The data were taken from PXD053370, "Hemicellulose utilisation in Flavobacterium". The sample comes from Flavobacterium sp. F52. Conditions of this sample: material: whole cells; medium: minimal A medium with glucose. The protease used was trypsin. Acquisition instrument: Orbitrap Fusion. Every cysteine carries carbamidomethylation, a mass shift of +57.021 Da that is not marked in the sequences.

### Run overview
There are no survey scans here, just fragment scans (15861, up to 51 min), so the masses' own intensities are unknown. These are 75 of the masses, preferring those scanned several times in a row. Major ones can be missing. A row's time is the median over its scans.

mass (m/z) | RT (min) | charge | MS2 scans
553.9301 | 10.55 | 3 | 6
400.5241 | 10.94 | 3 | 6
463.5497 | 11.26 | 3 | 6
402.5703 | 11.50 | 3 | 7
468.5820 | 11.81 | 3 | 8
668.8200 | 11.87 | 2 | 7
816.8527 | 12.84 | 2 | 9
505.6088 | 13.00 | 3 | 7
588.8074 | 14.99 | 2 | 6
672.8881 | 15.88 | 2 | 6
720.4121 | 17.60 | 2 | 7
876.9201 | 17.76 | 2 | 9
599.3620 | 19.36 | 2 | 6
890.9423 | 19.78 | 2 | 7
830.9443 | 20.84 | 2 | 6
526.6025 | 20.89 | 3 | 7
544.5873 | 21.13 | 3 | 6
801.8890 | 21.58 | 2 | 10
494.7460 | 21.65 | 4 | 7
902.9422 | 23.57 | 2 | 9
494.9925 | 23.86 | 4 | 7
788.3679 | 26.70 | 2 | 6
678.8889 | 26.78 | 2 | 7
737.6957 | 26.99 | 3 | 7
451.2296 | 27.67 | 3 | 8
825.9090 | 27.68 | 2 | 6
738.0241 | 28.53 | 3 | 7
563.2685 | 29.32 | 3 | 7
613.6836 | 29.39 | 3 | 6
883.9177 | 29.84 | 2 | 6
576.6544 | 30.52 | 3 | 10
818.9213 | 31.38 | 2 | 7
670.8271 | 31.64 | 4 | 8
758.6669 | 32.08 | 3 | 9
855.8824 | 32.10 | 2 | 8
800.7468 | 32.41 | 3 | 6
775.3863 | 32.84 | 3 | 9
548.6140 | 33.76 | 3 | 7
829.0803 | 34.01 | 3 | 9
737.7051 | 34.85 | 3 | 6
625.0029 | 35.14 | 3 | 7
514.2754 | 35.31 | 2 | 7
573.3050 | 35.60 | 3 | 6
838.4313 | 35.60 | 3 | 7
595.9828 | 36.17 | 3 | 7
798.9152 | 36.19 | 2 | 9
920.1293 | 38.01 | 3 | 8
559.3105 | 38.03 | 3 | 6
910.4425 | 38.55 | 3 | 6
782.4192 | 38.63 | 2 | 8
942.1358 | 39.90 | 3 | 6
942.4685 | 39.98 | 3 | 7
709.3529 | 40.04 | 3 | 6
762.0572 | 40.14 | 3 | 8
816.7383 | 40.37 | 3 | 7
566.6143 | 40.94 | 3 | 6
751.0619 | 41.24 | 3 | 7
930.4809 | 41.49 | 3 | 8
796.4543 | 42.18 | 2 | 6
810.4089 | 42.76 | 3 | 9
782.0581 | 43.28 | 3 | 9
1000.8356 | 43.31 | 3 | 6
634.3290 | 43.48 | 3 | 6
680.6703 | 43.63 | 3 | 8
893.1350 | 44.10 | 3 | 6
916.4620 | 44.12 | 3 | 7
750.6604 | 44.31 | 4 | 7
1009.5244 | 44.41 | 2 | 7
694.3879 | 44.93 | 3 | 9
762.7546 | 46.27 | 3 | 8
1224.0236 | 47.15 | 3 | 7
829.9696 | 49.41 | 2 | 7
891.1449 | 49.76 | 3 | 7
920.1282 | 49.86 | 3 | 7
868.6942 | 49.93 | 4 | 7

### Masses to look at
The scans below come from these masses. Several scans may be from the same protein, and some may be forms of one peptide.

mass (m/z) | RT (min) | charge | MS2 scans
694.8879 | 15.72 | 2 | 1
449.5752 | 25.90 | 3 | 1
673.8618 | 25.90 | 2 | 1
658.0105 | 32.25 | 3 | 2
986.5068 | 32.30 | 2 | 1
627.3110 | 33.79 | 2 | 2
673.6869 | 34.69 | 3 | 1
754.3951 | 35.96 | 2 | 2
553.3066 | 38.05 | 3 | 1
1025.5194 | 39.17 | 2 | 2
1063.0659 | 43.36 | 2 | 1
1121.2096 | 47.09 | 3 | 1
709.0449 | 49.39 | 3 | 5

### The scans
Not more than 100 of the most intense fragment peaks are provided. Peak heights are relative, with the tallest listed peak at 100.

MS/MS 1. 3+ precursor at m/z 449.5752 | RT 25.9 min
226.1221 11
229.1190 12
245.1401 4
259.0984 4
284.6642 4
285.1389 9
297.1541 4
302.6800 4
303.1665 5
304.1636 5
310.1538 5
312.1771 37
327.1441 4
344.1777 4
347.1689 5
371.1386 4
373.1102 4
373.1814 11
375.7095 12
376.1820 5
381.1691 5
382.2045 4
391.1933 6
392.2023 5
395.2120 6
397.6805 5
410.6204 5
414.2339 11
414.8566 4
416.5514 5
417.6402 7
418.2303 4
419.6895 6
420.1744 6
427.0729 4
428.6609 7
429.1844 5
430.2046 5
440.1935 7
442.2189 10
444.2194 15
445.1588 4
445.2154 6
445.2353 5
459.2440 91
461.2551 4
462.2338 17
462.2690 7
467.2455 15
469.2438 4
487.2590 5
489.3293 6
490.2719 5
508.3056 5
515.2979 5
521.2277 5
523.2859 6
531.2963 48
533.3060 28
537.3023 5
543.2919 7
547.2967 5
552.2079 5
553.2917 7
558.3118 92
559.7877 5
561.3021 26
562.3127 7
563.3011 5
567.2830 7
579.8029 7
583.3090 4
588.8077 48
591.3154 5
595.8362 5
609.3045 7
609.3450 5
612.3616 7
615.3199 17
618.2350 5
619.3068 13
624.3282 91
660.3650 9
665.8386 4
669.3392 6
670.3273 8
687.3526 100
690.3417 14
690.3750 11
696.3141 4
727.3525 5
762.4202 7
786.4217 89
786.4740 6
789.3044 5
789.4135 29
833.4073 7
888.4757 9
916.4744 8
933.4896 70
Suggested sequence: VADKFVEVFHR
Probability: 99%
Peak annotations: y2 (312.18), y3 (459.24), y4 (558.31), y5 (687.35), y5(2+) (344.18), y6 (786.42), y7 (933.49), y7(2+) (467.25), y8(2+) (531.30), y9(2+) (588.81), y10(2+) (624.33), y10(3+) (416.55), b4 (414.23), b5 (561.30), b6 (660.37), b7 (789.41), b7(2+) (395.21), b8 (888.48), y3-NH3 (442.22), y5-H2O (669.34), y5-NH3 (670.33), y7-NH3 (916.47), y9-H2O(2+) (579.80), y10-H2O(2+) (615.32), b5-H2O (543.29), a5 (533.31), internal-VE (229.12), internal-FVE (376.18), internal-DKF (391.19), internal-ADKF (462.23)

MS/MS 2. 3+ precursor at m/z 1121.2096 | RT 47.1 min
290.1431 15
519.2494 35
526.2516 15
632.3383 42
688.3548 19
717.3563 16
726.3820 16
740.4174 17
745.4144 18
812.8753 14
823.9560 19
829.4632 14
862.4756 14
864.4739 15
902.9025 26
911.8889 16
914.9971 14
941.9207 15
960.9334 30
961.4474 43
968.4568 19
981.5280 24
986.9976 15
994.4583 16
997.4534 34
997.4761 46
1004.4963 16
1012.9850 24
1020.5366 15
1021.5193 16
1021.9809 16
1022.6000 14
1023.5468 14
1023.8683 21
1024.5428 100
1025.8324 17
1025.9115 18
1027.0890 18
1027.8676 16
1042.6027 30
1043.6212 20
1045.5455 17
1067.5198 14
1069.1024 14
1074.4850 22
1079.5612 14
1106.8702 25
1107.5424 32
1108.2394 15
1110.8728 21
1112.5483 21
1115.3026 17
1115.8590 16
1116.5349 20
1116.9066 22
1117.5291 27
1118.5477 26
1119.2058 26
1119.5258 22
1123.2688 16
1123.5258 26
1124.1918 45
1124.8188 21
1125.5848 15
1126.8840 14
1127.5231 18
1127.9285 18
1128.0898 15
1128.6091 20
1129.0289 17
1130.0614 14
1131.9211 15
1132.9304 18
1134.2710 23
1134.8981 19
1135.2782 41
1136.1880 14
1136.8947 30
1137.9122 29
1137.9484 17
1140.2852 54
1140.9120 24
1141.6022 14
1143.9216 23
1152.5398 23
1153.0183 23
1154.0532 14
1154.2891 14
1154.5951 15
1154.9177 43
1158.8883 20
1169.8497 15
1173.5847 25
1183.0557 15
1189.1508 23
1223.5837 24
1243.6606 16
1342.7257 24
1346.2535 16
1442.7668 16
Suggested sequence: unknown

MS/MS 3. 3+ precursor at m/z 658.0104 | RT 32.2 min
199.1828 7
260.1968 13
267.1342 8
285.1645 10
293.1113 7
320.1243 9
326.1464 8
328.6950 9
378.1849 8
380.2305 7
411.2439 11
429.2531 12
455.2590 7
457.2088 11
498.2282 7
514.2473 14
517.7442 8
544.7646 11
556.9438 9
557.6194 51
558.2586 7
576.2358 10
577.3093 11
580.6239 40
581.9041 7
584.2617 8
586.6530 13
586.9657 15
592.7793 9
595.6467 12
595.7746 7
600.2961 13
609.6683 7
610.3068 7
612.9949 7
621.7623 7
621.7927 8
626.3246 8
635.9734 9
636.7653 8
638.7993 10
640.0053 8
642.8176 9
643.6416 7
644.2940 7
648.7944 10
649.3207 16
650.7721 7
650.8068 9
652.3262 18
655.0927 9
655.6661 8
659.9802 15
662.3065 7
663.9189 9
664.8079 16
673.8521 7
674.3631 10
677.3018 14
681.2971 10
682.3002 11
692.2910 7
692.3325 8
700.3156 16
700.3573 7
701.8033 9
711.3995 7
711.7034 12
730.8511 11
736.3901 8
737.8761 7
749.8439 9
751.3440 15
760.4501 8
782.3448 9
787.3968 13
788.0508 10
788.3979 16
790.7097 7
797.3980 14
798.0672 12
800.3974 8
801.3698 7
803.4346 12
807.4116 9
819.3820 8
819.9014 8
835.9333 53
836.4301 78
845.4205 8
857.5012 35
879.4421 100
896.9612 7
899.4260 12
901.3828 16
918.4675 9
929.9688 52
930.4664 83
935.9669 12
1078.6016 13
Suggested sequence: ITSPIDMHGYPTTQAVIK
Probability: 90%
Peak annotations: y2 (260.20), y7 (760.45), y8 (857.50), y8(2+) (429.25), y13(2+) (730.85), y14(2+) (787.40), y15(2+) (835.93), y15(3+) (557.62), y16(2+) (879.44), y17(2+) (929.97), b10(2+) (558.26), parent-NH3(3+) (652.33), internal-PIDM (457.21), y15(2+) iso1 (836.43), y17(2+) iso1 (930.47)

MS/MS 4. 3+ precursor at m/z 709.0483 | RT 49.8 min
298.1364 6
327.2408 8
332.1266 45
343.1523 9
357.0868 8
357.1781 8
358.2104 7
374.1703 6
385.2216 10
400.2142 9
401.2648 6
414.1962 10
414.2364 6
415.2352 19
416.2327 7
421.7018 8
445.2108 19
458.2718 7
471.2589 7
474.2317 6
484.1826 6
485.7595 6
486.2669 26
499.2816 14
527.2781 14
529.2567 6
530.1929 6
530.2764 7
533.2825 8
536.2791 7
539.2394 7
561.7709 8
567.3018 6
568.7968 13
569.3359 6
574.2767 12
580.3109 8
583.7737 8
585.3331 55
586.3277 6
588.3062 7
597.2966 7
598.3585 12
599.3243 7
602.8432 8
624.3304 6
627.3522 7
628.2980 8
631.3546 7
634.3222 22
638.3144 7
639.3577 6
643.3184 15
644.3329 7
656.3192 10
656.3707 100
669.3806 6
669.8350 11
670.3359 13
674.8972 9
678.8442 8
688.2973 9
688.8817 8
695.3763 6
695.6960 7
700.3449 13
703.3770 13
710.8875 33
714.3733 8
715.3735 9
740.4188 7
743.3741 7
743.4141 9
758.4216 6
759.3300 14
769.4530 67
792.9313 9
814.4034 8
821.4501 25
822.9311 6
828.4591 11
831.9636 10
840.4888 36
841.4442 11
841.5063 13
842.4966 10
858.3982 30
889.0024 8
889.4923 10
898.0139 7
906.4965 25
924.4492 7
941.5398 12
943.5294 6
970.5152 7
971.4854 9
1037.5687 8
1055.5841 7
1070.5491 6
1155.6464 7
Suggested sequence: AMEIGADAVLVNTAIAVAGNPK
Probability: 99%
Peak annotations: y3 (358.21), y4 (415.24), y5 (486.27), y6 (585.33), y7 (656.37), y8 (769.45), y9 (840.49), y10 (941.54), y11 (1055.58), b3 (332.13), b4 (445.21), b7 (688.30), b8 (759.33), b9 (858.40), b10 (971.49), b11 (1070.55), y11-H2O (1037.57), y14-H2O(2+) (674.90), y18-H2O(2+) (831.96), y19-NH3(2+) (889.00), parent-NH3(3+) (703.38), internal-IGAD (357.18)

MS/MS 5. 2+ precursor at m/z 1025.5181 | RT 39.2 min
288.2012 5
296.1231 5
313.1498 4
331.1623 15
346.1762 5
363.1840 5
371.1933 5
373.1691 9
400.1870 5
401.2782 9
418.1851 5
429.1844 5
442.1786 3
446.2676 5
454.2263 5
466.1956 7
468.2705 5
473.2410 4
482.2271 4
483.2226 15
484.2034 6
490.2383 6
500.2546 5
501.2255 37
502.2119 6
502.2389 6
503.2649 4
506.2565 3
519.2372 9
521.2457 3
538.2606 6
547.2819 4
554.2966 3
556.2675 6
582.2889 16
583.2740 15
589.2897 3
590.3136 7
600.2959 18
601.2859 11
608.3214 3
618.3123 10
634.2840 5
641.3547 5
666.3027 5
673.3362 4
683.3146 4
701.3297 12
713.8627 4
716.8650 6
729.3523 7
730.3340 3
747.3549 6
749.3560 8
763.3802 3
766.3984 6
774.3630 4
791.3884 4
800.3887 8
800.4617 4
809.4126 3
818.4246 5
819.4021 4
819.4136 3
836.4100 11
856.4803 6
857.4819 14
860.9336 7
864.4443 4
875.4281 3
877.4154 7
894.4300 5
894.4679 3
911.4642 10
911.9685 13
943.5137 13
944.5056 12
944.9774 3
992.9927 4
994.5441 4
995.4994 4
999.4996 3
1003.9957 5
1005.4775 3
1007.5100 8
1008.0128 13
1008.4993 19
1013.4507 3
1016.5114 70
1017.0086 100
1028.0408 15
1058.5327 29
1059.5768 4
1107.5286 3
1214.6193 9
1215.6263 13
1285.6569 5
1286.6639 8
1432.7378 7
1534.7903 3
Suggested sequence: QTTSTVFAGVDSGFNHLIR
Probability: 99%
Peak annotations: y2 (288.20), y7 (856.48), y8 (943.51), y9 (1058.53), y11 (1214.62), y12 (1285.66), y13 (1432.74), y13(2+) (716.87), y14(2+) (766.40), b3 (331.16), b4 (418.19), b5 (519.24), b6 (618.31), b8 (836.41), b11 (1107.53), b3-H2O (313.15), b5-H2O (501.23), b5-NH3 (502.21), b6-H2O (600.30), b6-NH3 (601.29), b7-H2O (747.35), b9-H2O (875.43), a6 (590.31), parent-H2O(2+) (1016.51), parent-NH3(2+) (1017.01)

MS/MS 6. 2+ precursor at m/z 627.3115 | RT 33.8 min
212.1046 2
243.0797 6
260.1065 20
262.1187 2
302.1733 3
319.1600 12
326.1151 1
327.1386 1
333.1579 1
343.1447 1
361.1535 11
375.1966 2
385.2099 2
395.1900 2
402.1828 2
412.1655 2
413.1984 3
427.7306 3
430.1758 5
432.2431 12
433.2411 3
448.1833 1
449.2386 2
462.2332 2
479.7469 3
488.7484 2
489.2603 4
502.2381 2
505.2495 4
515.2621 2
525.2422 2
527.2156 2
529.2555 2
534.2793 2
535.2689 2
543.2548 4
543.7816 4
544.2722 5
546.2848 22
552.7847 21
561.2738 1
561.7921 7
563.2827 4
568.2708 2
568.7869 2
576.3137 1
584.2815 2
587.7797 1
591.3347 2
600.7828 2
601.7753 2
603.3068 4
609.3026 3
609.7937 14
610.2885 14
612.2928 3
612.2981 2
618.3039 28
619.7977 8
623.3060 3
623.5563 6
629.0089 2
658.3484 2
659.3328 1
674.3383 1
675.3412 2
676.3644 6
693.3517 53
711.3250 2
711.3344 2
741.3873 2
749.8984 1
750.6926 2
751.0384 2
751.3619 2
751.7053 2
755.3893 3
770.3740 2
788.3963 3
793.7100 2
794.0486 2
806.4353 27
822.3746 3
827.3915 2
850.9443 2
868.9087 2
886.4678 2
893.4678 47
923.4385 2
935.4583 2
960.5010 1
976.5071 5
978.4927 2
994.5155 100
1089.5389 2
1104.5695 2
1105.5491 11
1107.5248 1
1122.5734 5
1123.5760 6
Suggested sequence: MQTSLFNIGDK
Probability: 99%
Peak annotations: y3 (319.16), y4 (432.24), y5 (546.28), y6 (693.35), y7 (806.44), y8 (893.47), y9 (994.52), y10 (1122.57), y10(2+) (561.79), b2 (260.11), b3 (361.15), b4 (448.18), b5 (561.27), b7 (822.37), b8 (935.46), y5-NH3 (529.26), y6-H2O (675.34), y9-H2O (976.51), y10-H2O (1104.57), y10-NH3 (1105.55), y10-H2O(2+) (552.78), b2-NH3 (243.08), b3-H2O (343.14), b4-H2O (430.18), b5-H2O (543.25), a3 (333.16), parent-H2O(2+) (618.30), internal-FN (262.12), internal-TSLF (449.24), internal-SLFN (462.23), y10 iso1 (1123.58)

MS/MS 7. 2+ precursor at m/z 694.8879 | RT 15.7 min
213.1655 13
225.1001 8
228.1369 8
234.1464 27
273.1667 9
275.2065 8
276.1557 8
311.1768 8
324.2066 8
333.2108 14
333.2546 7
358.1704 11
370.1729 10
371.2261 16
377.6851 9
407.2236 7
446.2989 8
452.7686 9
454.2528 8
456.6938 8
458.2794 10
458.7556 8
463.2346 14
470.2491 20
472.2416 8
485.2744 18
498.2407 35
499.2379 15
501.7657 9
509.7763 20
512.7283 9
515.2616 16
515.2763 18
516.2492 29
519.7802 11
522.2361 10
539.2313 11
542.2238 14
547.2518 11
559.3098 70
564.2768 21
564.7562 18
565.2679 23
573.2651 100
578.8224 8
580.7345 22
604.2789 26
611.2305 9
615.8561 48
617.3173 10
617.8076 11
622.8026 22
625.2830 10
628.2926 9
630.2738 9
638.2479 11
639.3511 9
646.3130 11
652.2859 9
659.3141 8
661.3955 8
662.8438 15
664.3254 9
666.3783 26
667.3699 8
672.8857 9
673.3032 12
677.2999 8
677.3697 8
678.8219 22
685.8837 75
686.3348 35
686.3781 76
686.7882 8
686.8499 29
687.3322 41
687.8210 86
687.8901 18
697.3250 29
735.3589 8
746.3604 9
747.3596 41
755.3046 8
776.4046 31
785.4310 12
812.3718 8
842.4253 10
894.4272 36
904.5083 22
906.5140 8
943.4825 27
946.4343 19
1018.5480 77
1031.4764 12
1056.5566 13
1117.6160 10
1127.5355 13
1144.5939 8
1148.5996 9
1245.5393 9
Suggested sequence: GTIVNKDNTLVSK
Probability: 99%
Peak annotations: y2 (234.15), y3 (333.21), y4 (446.30), y6 (661.40), y7 (776.40), y8 (904.51), y9 (1018.55), y9(2+) (509.78), y10 (1117.62), y10(2+) (559.31), y11(2+) (615.86), y12(2+) (666.38), b4 (371.23), b5 (485.27), b8 (842.43), b9 (943.48), b9(2+) (472.24), b10 (1056.56), b9-H2O(2+) (463.23), b10-H2O(2+) (519.78), parent-H2O(2+) (685.88), parent-NH3(2+) (686.38), internal-NKD (358.17)

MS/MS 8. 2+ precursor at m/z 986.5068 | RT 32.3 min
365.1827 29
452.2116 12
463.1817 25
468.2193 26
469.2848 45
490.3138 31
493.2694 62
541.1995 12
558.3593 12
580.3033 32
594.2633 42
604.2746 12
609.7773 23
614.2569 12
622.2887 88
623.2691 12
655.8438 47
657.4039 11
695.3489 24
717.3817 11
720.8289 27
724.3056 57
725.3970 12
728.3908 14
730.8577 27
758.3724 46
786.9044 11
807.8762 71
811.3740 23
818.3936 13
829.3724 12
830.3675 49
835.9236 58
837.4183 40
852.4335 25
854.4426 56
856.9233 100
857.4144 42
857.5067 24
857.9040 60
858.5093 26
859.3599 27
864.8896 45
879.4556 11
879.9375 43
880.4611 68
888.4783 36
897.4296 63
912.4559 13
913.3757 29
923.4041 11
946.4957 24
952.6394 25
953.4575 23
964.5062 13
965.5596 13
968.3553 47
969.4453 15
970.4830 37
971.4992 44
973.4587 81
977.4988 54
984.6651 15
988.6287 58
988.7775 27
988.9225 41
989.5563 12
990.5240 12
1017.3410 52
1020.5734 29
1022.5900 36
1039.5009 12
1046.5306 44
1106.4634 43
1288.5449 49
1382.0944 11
The same neutral mass as scan 3, in a different charge state and at about the same time. The peaks in common include scan 3's y8, y13(2+), y15(2+) and y16(2+).
Suggested sequence: ITSPIDMHGYPTTQAVIK
Probability: 90%
Peak annotations: y5 (558.36), y8 (857.51), y9 (1020.57), y13(2+) (730.86), y15(2+) (835.92), y16(2+) (879.46), b7 (758.37), b16(2+) (856.92), parent-H2O(2+) (977.50), y8 iso1 (858.51)

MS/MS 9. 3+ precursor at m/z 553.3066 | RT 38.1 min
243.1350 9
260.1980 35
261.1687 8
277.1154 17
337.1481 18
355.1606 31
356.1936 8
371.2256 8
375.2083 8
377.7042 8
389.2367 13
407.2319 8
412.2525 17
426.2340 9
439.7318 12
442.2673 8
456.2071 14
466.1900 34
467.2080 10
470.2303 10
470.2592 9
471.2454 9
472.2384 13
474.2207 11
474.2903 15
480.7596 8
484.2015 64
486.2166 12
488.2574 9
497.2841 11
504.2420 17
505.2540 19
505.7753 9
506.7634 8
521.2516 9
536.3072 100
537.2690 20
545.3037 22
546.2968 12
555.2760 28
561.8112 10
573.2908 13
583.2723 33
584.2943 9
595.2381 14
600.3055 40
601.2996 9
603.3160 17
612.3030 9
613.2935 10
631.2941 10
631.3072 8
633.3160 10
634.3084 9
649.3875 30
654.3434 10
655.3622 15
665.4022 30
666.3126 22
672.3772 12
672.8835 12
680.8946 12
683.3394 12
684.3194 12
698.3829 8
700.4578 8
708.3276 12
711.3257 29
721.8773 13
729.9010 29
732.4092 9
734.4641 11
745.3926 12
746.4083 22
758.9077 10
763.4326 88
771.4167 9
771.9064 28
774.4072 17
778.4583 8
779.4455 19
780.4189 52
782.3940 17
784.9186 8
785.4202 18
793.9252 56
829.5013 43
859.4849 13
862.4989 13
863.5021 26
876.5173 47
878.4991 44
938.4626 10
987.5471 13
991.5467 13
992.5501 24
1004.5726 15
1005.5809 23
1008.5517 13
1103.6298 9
Suggested sequence: SDLYFRLNIFEIK
Probability: 90%
Peak annotations: y2 (260.20), y3 (389.24), y4 (536.31), y5 (649.39), y6 (763.43), y7 (876.52), b6 (782.39), b8(2+) (505.25), b9(2+) (561.81), y3-H2O (371.23), y6-NH3 (746.41), y7-NH3 (859.48), b7-NH3(2+) (439.73), internal-NIFE (504.24)

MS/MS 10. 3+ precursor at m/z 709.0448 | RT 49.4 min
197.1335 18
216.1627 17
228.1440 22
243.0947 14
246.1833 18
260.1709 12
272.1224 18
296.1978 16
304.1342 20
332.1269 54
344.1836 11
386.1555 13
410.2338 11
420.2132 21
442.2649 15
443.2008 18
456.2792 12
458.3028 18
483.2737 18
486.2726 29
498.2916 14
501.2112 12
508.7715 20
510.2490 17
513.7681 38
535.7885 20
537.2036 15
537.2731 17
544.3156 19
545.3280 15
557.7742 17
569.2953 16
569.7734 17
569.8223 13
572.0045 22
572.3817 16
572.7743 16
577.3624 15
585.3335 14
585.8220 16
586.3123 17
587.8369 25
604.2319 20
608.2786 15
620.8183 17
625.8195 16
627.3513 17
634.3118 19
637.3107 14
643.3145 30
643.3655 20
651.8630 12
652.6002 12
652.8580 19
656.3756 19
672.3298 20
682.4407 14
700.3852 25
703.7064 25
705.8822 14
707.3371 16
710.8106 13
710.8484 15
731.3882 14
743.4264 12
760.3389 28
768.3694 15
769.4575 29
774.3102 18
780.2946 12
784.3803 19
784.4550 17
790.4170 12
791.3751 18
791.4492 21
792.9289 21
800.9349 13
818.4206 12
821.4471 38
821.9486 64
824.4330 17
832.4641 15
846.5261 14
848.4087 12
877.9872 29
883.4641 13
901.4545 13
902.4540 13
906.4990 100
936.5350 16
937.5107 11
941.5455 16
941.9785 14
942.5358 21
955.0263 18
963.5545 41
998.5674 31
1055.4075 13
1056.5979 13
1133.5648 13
The same precursor as scan 4 and at about the same time. Shared peaks include that scan's b3, y5, y6, y7, y8 and y10.
Suggested sequence: AMEIGADAVLVNTAIAVAGNPK
Probability: 90%
Peak annotations: y5 (486.27), y6 (585.33), y7 (656.38), y8 (769.46), y10 (941.55), b3 (332.13), y18-NH3(2+) (832.46), a3 (304.13)

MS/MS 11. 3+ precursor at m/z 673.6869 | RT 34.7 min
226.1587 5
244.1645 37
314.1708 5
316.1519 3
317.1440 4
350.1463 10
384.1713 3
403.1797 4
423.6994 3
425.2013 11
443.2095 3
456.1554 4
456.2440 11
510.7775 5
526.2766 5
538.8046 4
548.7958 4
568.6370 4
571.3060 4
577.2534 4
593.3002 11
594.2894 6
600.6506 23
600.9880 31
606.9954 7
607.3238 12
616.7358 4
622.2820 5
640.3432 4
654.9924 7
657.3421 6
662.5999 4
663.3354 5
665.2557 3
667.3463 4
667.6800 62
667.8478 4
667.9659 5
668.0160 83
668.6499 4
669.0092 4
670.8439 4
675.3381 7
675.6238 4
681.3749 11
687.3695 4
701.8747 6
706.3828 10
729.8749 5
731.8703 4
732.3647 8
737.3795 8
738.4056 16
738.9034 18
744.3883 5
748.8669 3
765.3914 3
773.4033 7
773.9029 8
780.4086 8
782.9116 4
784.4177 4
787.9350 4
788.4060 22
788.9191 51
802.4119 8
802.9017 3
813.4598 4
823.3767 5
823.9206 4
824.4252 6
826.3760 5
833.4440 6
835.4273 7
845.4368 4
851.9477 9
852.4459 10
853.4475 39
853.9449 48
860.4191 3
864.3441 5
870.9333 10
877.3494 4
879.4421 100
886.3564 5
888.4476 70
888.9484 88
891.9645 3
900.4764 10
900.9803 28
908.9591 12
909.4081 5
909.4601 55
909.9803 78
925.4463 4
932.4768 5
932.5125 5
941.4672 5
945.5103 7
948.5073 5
Suggested sequence: EALETNWVKLEIHPDPK
Probability: 99%
Peak annotations: y2 (244.16), y4 (456.24), y5 (593.30), y6 (706.38), y7 (835.43), y8 (948.51), y9(2+) (538.80), y11(2+) (681.37), y12(2+) (738.41), y13(2+) (788.92), y14(2+) (853.45), y15(2+) (909.98), y15(3+) (607.00), y16(2+) (945.51), b3 (314.17), b4 (443.21), b11(2+) (657.34), b15(2+) (888.45), y13-NH3(2+) (780.41), y15-H2O(2+) (900.98), b4-H2O (425.20), b7-H2O (826.38), b8-H2O (925.45), b13-H2O(2+) (773.40), b13-NH3(2+) (773.90), b15-H2O(2+) (879.44), parent-H2O(3+) (667.68), parent-NH3(3+) (668.02), internal-HPD (350.15), y12(2+) iso1 (738.90), y14(2+) iso1 (853.94), b15(2+) iso1 (888.95)

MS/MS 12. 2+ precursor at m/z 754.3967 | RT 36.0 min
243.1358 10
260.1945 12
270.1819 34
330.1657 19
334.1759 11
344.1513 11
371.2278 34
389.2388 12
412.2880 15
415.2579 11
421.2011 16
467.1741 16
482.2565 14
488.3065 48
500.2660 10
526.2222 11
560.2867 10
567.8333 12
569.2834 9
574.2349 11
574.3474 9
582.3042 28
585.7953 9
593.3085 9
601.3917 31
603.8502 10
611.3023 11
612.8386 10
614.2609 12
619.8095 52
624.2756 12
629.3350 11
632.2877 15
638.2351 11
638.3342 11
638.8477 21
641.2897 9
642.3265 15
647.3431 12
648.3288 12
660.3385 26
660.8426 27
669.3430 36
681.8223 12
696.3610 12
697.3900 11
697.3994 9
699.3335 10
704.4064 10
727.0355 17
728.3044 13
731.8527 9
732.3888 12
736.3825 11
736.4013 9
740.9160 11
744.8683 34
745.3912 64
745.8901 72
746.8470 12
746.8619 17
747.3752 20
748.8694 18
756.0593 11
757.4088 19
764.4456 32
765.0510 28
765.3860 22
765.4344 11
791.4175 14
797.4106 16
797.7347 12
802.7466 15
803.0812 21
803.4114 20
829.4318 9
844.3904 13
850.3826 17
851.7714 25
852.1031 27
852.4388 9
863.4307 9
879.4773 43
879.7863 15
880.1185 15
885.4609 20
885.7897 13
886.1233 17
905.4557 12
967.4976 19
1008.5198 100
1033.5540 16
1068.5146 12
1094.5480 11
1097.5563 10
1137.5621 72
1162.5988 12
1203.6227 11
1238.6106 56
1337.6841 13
Suggested sequence: GIISEEDYLVLEK
Probability: 99%
Peak annotations: y3 (389.24), y4 (488.31), y5 (601.39), y6 (764.45), y7 (879.48), y8 (1008.52), y9 (1137.56), y9(2+) (569.28), y11 (1337.68), y11(2+) (669.34), b4 (371.23), b5 (500.27), y9-H2O(2+) (560.29), y11-H2O(2+) (660.34), b5-H2O (482.26), b6-H2O (611.30), parent-H2O(2+) (745.39), parent-NH3(2+) (745.89), internal-ISE (330.17), y11-H2O(2+) iso1 (660.84)

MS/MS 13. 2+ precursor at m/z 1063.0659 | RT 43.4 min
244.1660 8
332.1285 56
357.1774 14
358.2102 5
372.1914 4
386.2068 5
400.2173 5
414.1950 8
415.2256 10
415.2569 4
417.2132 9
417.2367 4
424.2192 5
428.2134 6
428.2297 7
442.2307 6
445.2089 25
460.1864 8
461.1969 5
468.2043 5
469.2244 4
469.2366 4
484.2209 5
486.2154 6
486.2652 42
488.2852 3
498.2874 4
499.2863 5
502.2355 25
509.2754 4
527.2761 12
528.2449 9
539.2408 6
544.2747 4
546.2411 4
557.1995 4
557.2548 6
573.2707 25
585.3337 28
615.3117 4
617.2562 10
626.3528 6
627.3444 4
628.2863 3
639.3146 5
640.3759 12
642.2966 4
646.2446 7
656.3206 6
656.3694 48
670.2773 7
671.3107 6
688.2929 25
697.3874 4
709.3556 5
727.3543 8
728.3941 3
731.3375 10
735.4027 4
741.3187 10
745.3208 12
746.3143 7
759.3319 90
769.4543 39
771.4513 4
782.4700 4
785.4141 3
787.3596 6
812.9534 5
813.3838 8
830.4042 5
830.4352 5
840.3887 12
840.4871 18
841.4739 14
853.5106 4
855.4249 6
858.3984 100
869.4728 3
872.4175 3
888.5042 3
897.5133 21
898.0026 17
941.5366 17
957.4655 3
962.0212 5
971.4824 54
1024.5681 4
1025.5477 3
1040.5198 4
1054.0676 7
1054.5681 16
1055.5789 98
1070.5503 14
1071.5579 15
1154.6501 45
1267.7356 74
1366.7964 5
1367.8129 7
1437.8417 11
The same neutral mass as scan 10, in a different charge state, but 6 min earlier. Recurring here: scan 10's b3, y5, y6, y7, y8 and y10.
Suggested sequence: AMEIGADAVLVNTAIAVAGNPK
Probability: 99%
Peak annotations: y2 (244.17), y3 (358.21), y4 (415.23), y5 (486.27), y6 (585.33), y7 (656.37), y8 (769.45), y9 (840.49), y10 (941.54), y11 (1055.58), y12 (1154.65), y13 (1267.74), y14 (1366.80), y15 (1437.84), y19(2+) (897.51), y20(2+) (962.02), b3 (332.13), b4 (445.21), b5 (502.24), b6 (573.27), b7 (688.29), b8 (759.33), b9 (858.40), b10 (971.48), b11 (1070.55), y5-NH3 (469.24), y19-H2O(2+) (888.50), b5-H2O (484.22), b7-H2O (670.28), b8-H2O (741.32), b9-H2O (840.39), a4 (417.21), a8 (731.34), a9 (830.40), parent-H2O(2+) (1054.07), internal-IGAD (357.18), internal-NTAI (400.22), parent-H2O(2+) iso1 (1054.57), b11 iso1 (1071.56)

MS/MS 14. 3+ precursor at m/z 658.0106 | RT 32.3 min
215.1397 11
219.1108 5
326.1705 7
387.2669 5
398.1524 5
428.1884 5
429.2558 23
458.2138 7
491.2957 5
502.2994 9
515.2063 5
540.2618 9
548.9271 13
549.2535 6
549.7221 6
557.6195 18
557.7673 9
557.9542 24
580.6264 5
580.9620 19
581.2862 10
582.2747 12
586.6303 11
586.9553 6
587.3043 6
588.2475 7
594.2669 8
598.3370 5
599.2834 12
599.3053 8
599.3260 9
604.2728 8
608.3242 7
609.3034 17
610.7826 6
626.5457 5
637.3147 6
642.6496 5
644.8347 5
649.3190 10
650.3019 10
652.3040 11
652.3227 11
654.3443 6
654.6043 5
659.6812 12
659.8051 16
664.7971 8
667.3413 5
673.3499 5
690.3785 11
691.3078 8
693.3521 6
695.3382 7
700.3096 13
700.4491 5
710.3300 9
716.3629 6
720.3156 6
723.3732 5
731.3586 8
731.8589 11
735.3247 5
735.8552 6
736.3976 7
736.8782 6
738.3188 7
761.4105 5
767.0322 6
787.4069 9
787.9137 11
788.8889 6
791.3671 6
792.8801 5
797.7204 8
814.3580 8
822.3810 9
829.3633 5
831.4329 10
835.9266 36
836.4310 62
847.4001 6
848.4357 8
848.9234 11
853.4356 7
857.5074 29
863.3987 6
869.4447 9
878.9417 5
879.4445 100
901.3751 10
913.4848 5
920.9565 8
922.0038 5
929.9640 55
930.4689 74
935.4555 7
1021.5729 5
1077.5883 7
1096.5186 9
The same precursor as scan 3 and at about the same time. Recurring here: that scan's y8, y8(2+), y14(2+), y15(2+), y15(3+), y16(2+) and y17(2+).
Suggested sequence: ITSPIDMHGYPTTQAVIK
Probability: 90%
Peak annotations: y8 (857.51), y8(2+) (429.26), y10 (1077.59), y12(2+) (673.35), y14(2+) (787.41), y15(2+) (835.93), y15(3+) (557.62), y16(2+) (879.44), y16(3+) (586.63), y17(2+) (929.96), b2 (215.14), y17-H2O(2+) (920.96), b10-H2O(2+) (549.25), internal-PID (326.17), internal-PIDMH (594.27), y15(3+) iso1 (557.95), y14(2+) iso1 (787.91), y15(2+) iso1 (836.43), y17(2+) iso1 (930.47)

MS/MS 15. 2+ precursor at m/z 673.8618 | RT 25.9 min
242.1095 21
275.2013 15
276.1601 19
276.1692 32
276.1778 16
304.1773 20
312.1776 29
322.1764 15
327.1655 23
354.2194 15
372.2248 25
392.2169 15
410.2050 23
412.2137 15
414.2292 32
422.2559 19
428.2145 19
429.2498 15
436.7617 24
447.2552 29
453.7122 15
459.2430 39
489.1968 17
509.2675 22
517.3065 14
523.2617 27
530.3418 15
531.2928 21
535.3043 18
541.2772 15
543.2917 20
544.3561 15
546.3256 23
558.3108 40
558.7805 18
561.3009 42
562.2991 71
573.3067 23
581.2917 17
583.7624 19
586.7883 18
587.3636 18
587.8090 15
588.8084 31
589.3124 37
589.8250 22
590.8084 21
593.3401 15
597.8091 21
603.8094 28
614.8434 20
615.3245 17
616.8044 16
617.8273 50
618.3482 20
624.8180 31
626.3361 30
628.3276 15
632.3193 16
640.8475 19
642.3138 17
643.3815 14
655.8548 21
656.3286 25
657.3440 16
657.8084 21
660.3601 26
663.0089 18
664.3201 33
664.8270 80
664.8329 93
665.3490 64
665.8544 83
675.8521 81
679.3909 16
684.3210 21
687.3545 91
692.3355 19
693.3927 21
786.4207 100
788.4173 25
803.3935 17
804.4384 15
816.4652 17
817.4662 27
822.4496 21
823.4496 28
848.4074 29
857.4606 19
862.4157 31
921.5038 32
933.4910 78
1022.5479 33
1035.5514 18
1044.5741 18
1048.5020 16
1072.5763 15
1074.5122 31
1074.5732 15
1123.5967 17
The same neutral mass as scan 1, in a different charge state and at about the same time. The peaks in common include that scan's y2, y3, y4, y5, y6, y7, y8(2+) and y9(2+).
Suggested sequence: VADKFVEVFHR
Probability: 99%
Peak annotations: y2 (312.18), y3 (459.24), y4 (558.31), y5 (687.35), y6 (786.42), y7 (933.49), y8(2+) (531.29), y9(2+) (588.81), b4 (414.23), b5 (561.30), b6 (660.36), b9 (1035.55), y4-NH3 (541.28), y10-H2O(2+) (615.32), b5-H2O (543.29), b6-NH3(2+) (322.18), b9-H2O(2+) (509.27), parent-NH3(2+) (665.35), y9(2+) iso1 (589.31), parent-NH3(2+) iso1 (665.85)

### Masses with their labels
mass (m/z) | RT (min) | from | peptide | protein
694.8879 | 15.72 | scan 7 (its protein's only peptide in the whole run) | GTIVNKDNTLVSK | OstA-like protein (A0ABY0LH70) (rests on one peptide)
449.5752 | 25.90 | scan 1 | VADKFVEVFHR | ADP-ribosylation/Crystallin J1 (A0A444W0P6)
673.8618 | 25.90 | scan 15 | VADKFVEVFHR | ADP-ribosylation/Crystallin J1 (A0A444W0P6)
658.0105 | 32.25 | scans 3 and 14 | ITSPIDMHGYPTTQAVIK | ADP-ribosylation/Crystallin J1 (A0A444W0P6)
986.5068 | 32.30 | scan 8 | ITSPIDMHGYPTTQAVIK | ADP-ribosylation/Crystallin J1 (A0A444W0P6)
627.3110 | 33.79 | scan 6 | MQTSLFNIGDK | thiG
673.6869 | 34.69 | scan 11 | EALETNWVKLEIHPDPK | thiG
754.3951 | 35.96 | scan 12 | GIISEEDYLVLEK | -
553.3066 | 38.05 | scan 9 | SDLYFRLNIFEIK | Transcriptional regulatory protein QseF (A0AAC9CZ74)
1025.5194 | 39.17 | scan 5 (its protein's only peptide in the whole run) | QTTSTVFAGVDSGFNHLIR | lysA (rests on one peptide)
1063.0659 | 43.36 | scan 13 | AMEIGADAVLVNTAIAVAGNPK | thiG
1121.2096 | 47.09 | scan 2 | no label | -
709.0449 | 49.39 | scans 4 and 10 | AMEIGADAVLVNTAIAVAGNPK | thiG

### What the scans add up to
- Scans 1, 3, 8, 14 and 15: 2 peptides of ADP-ribosylation/Crystallin J1 (NU08_1737, A0A444W0P6, Flavobacterium anhuiense). These scans cover residues 70-80 and 189-206 of its 279 residues.
- Scans 4, 6, 10, 11 and 13: 3 peptides of Thiazole synthase (thiG, A0ABY0L5B8, Flavobacterium anhuiense). These scans cover residues 1-11, 91-107 and 197-218 of its 258 residues.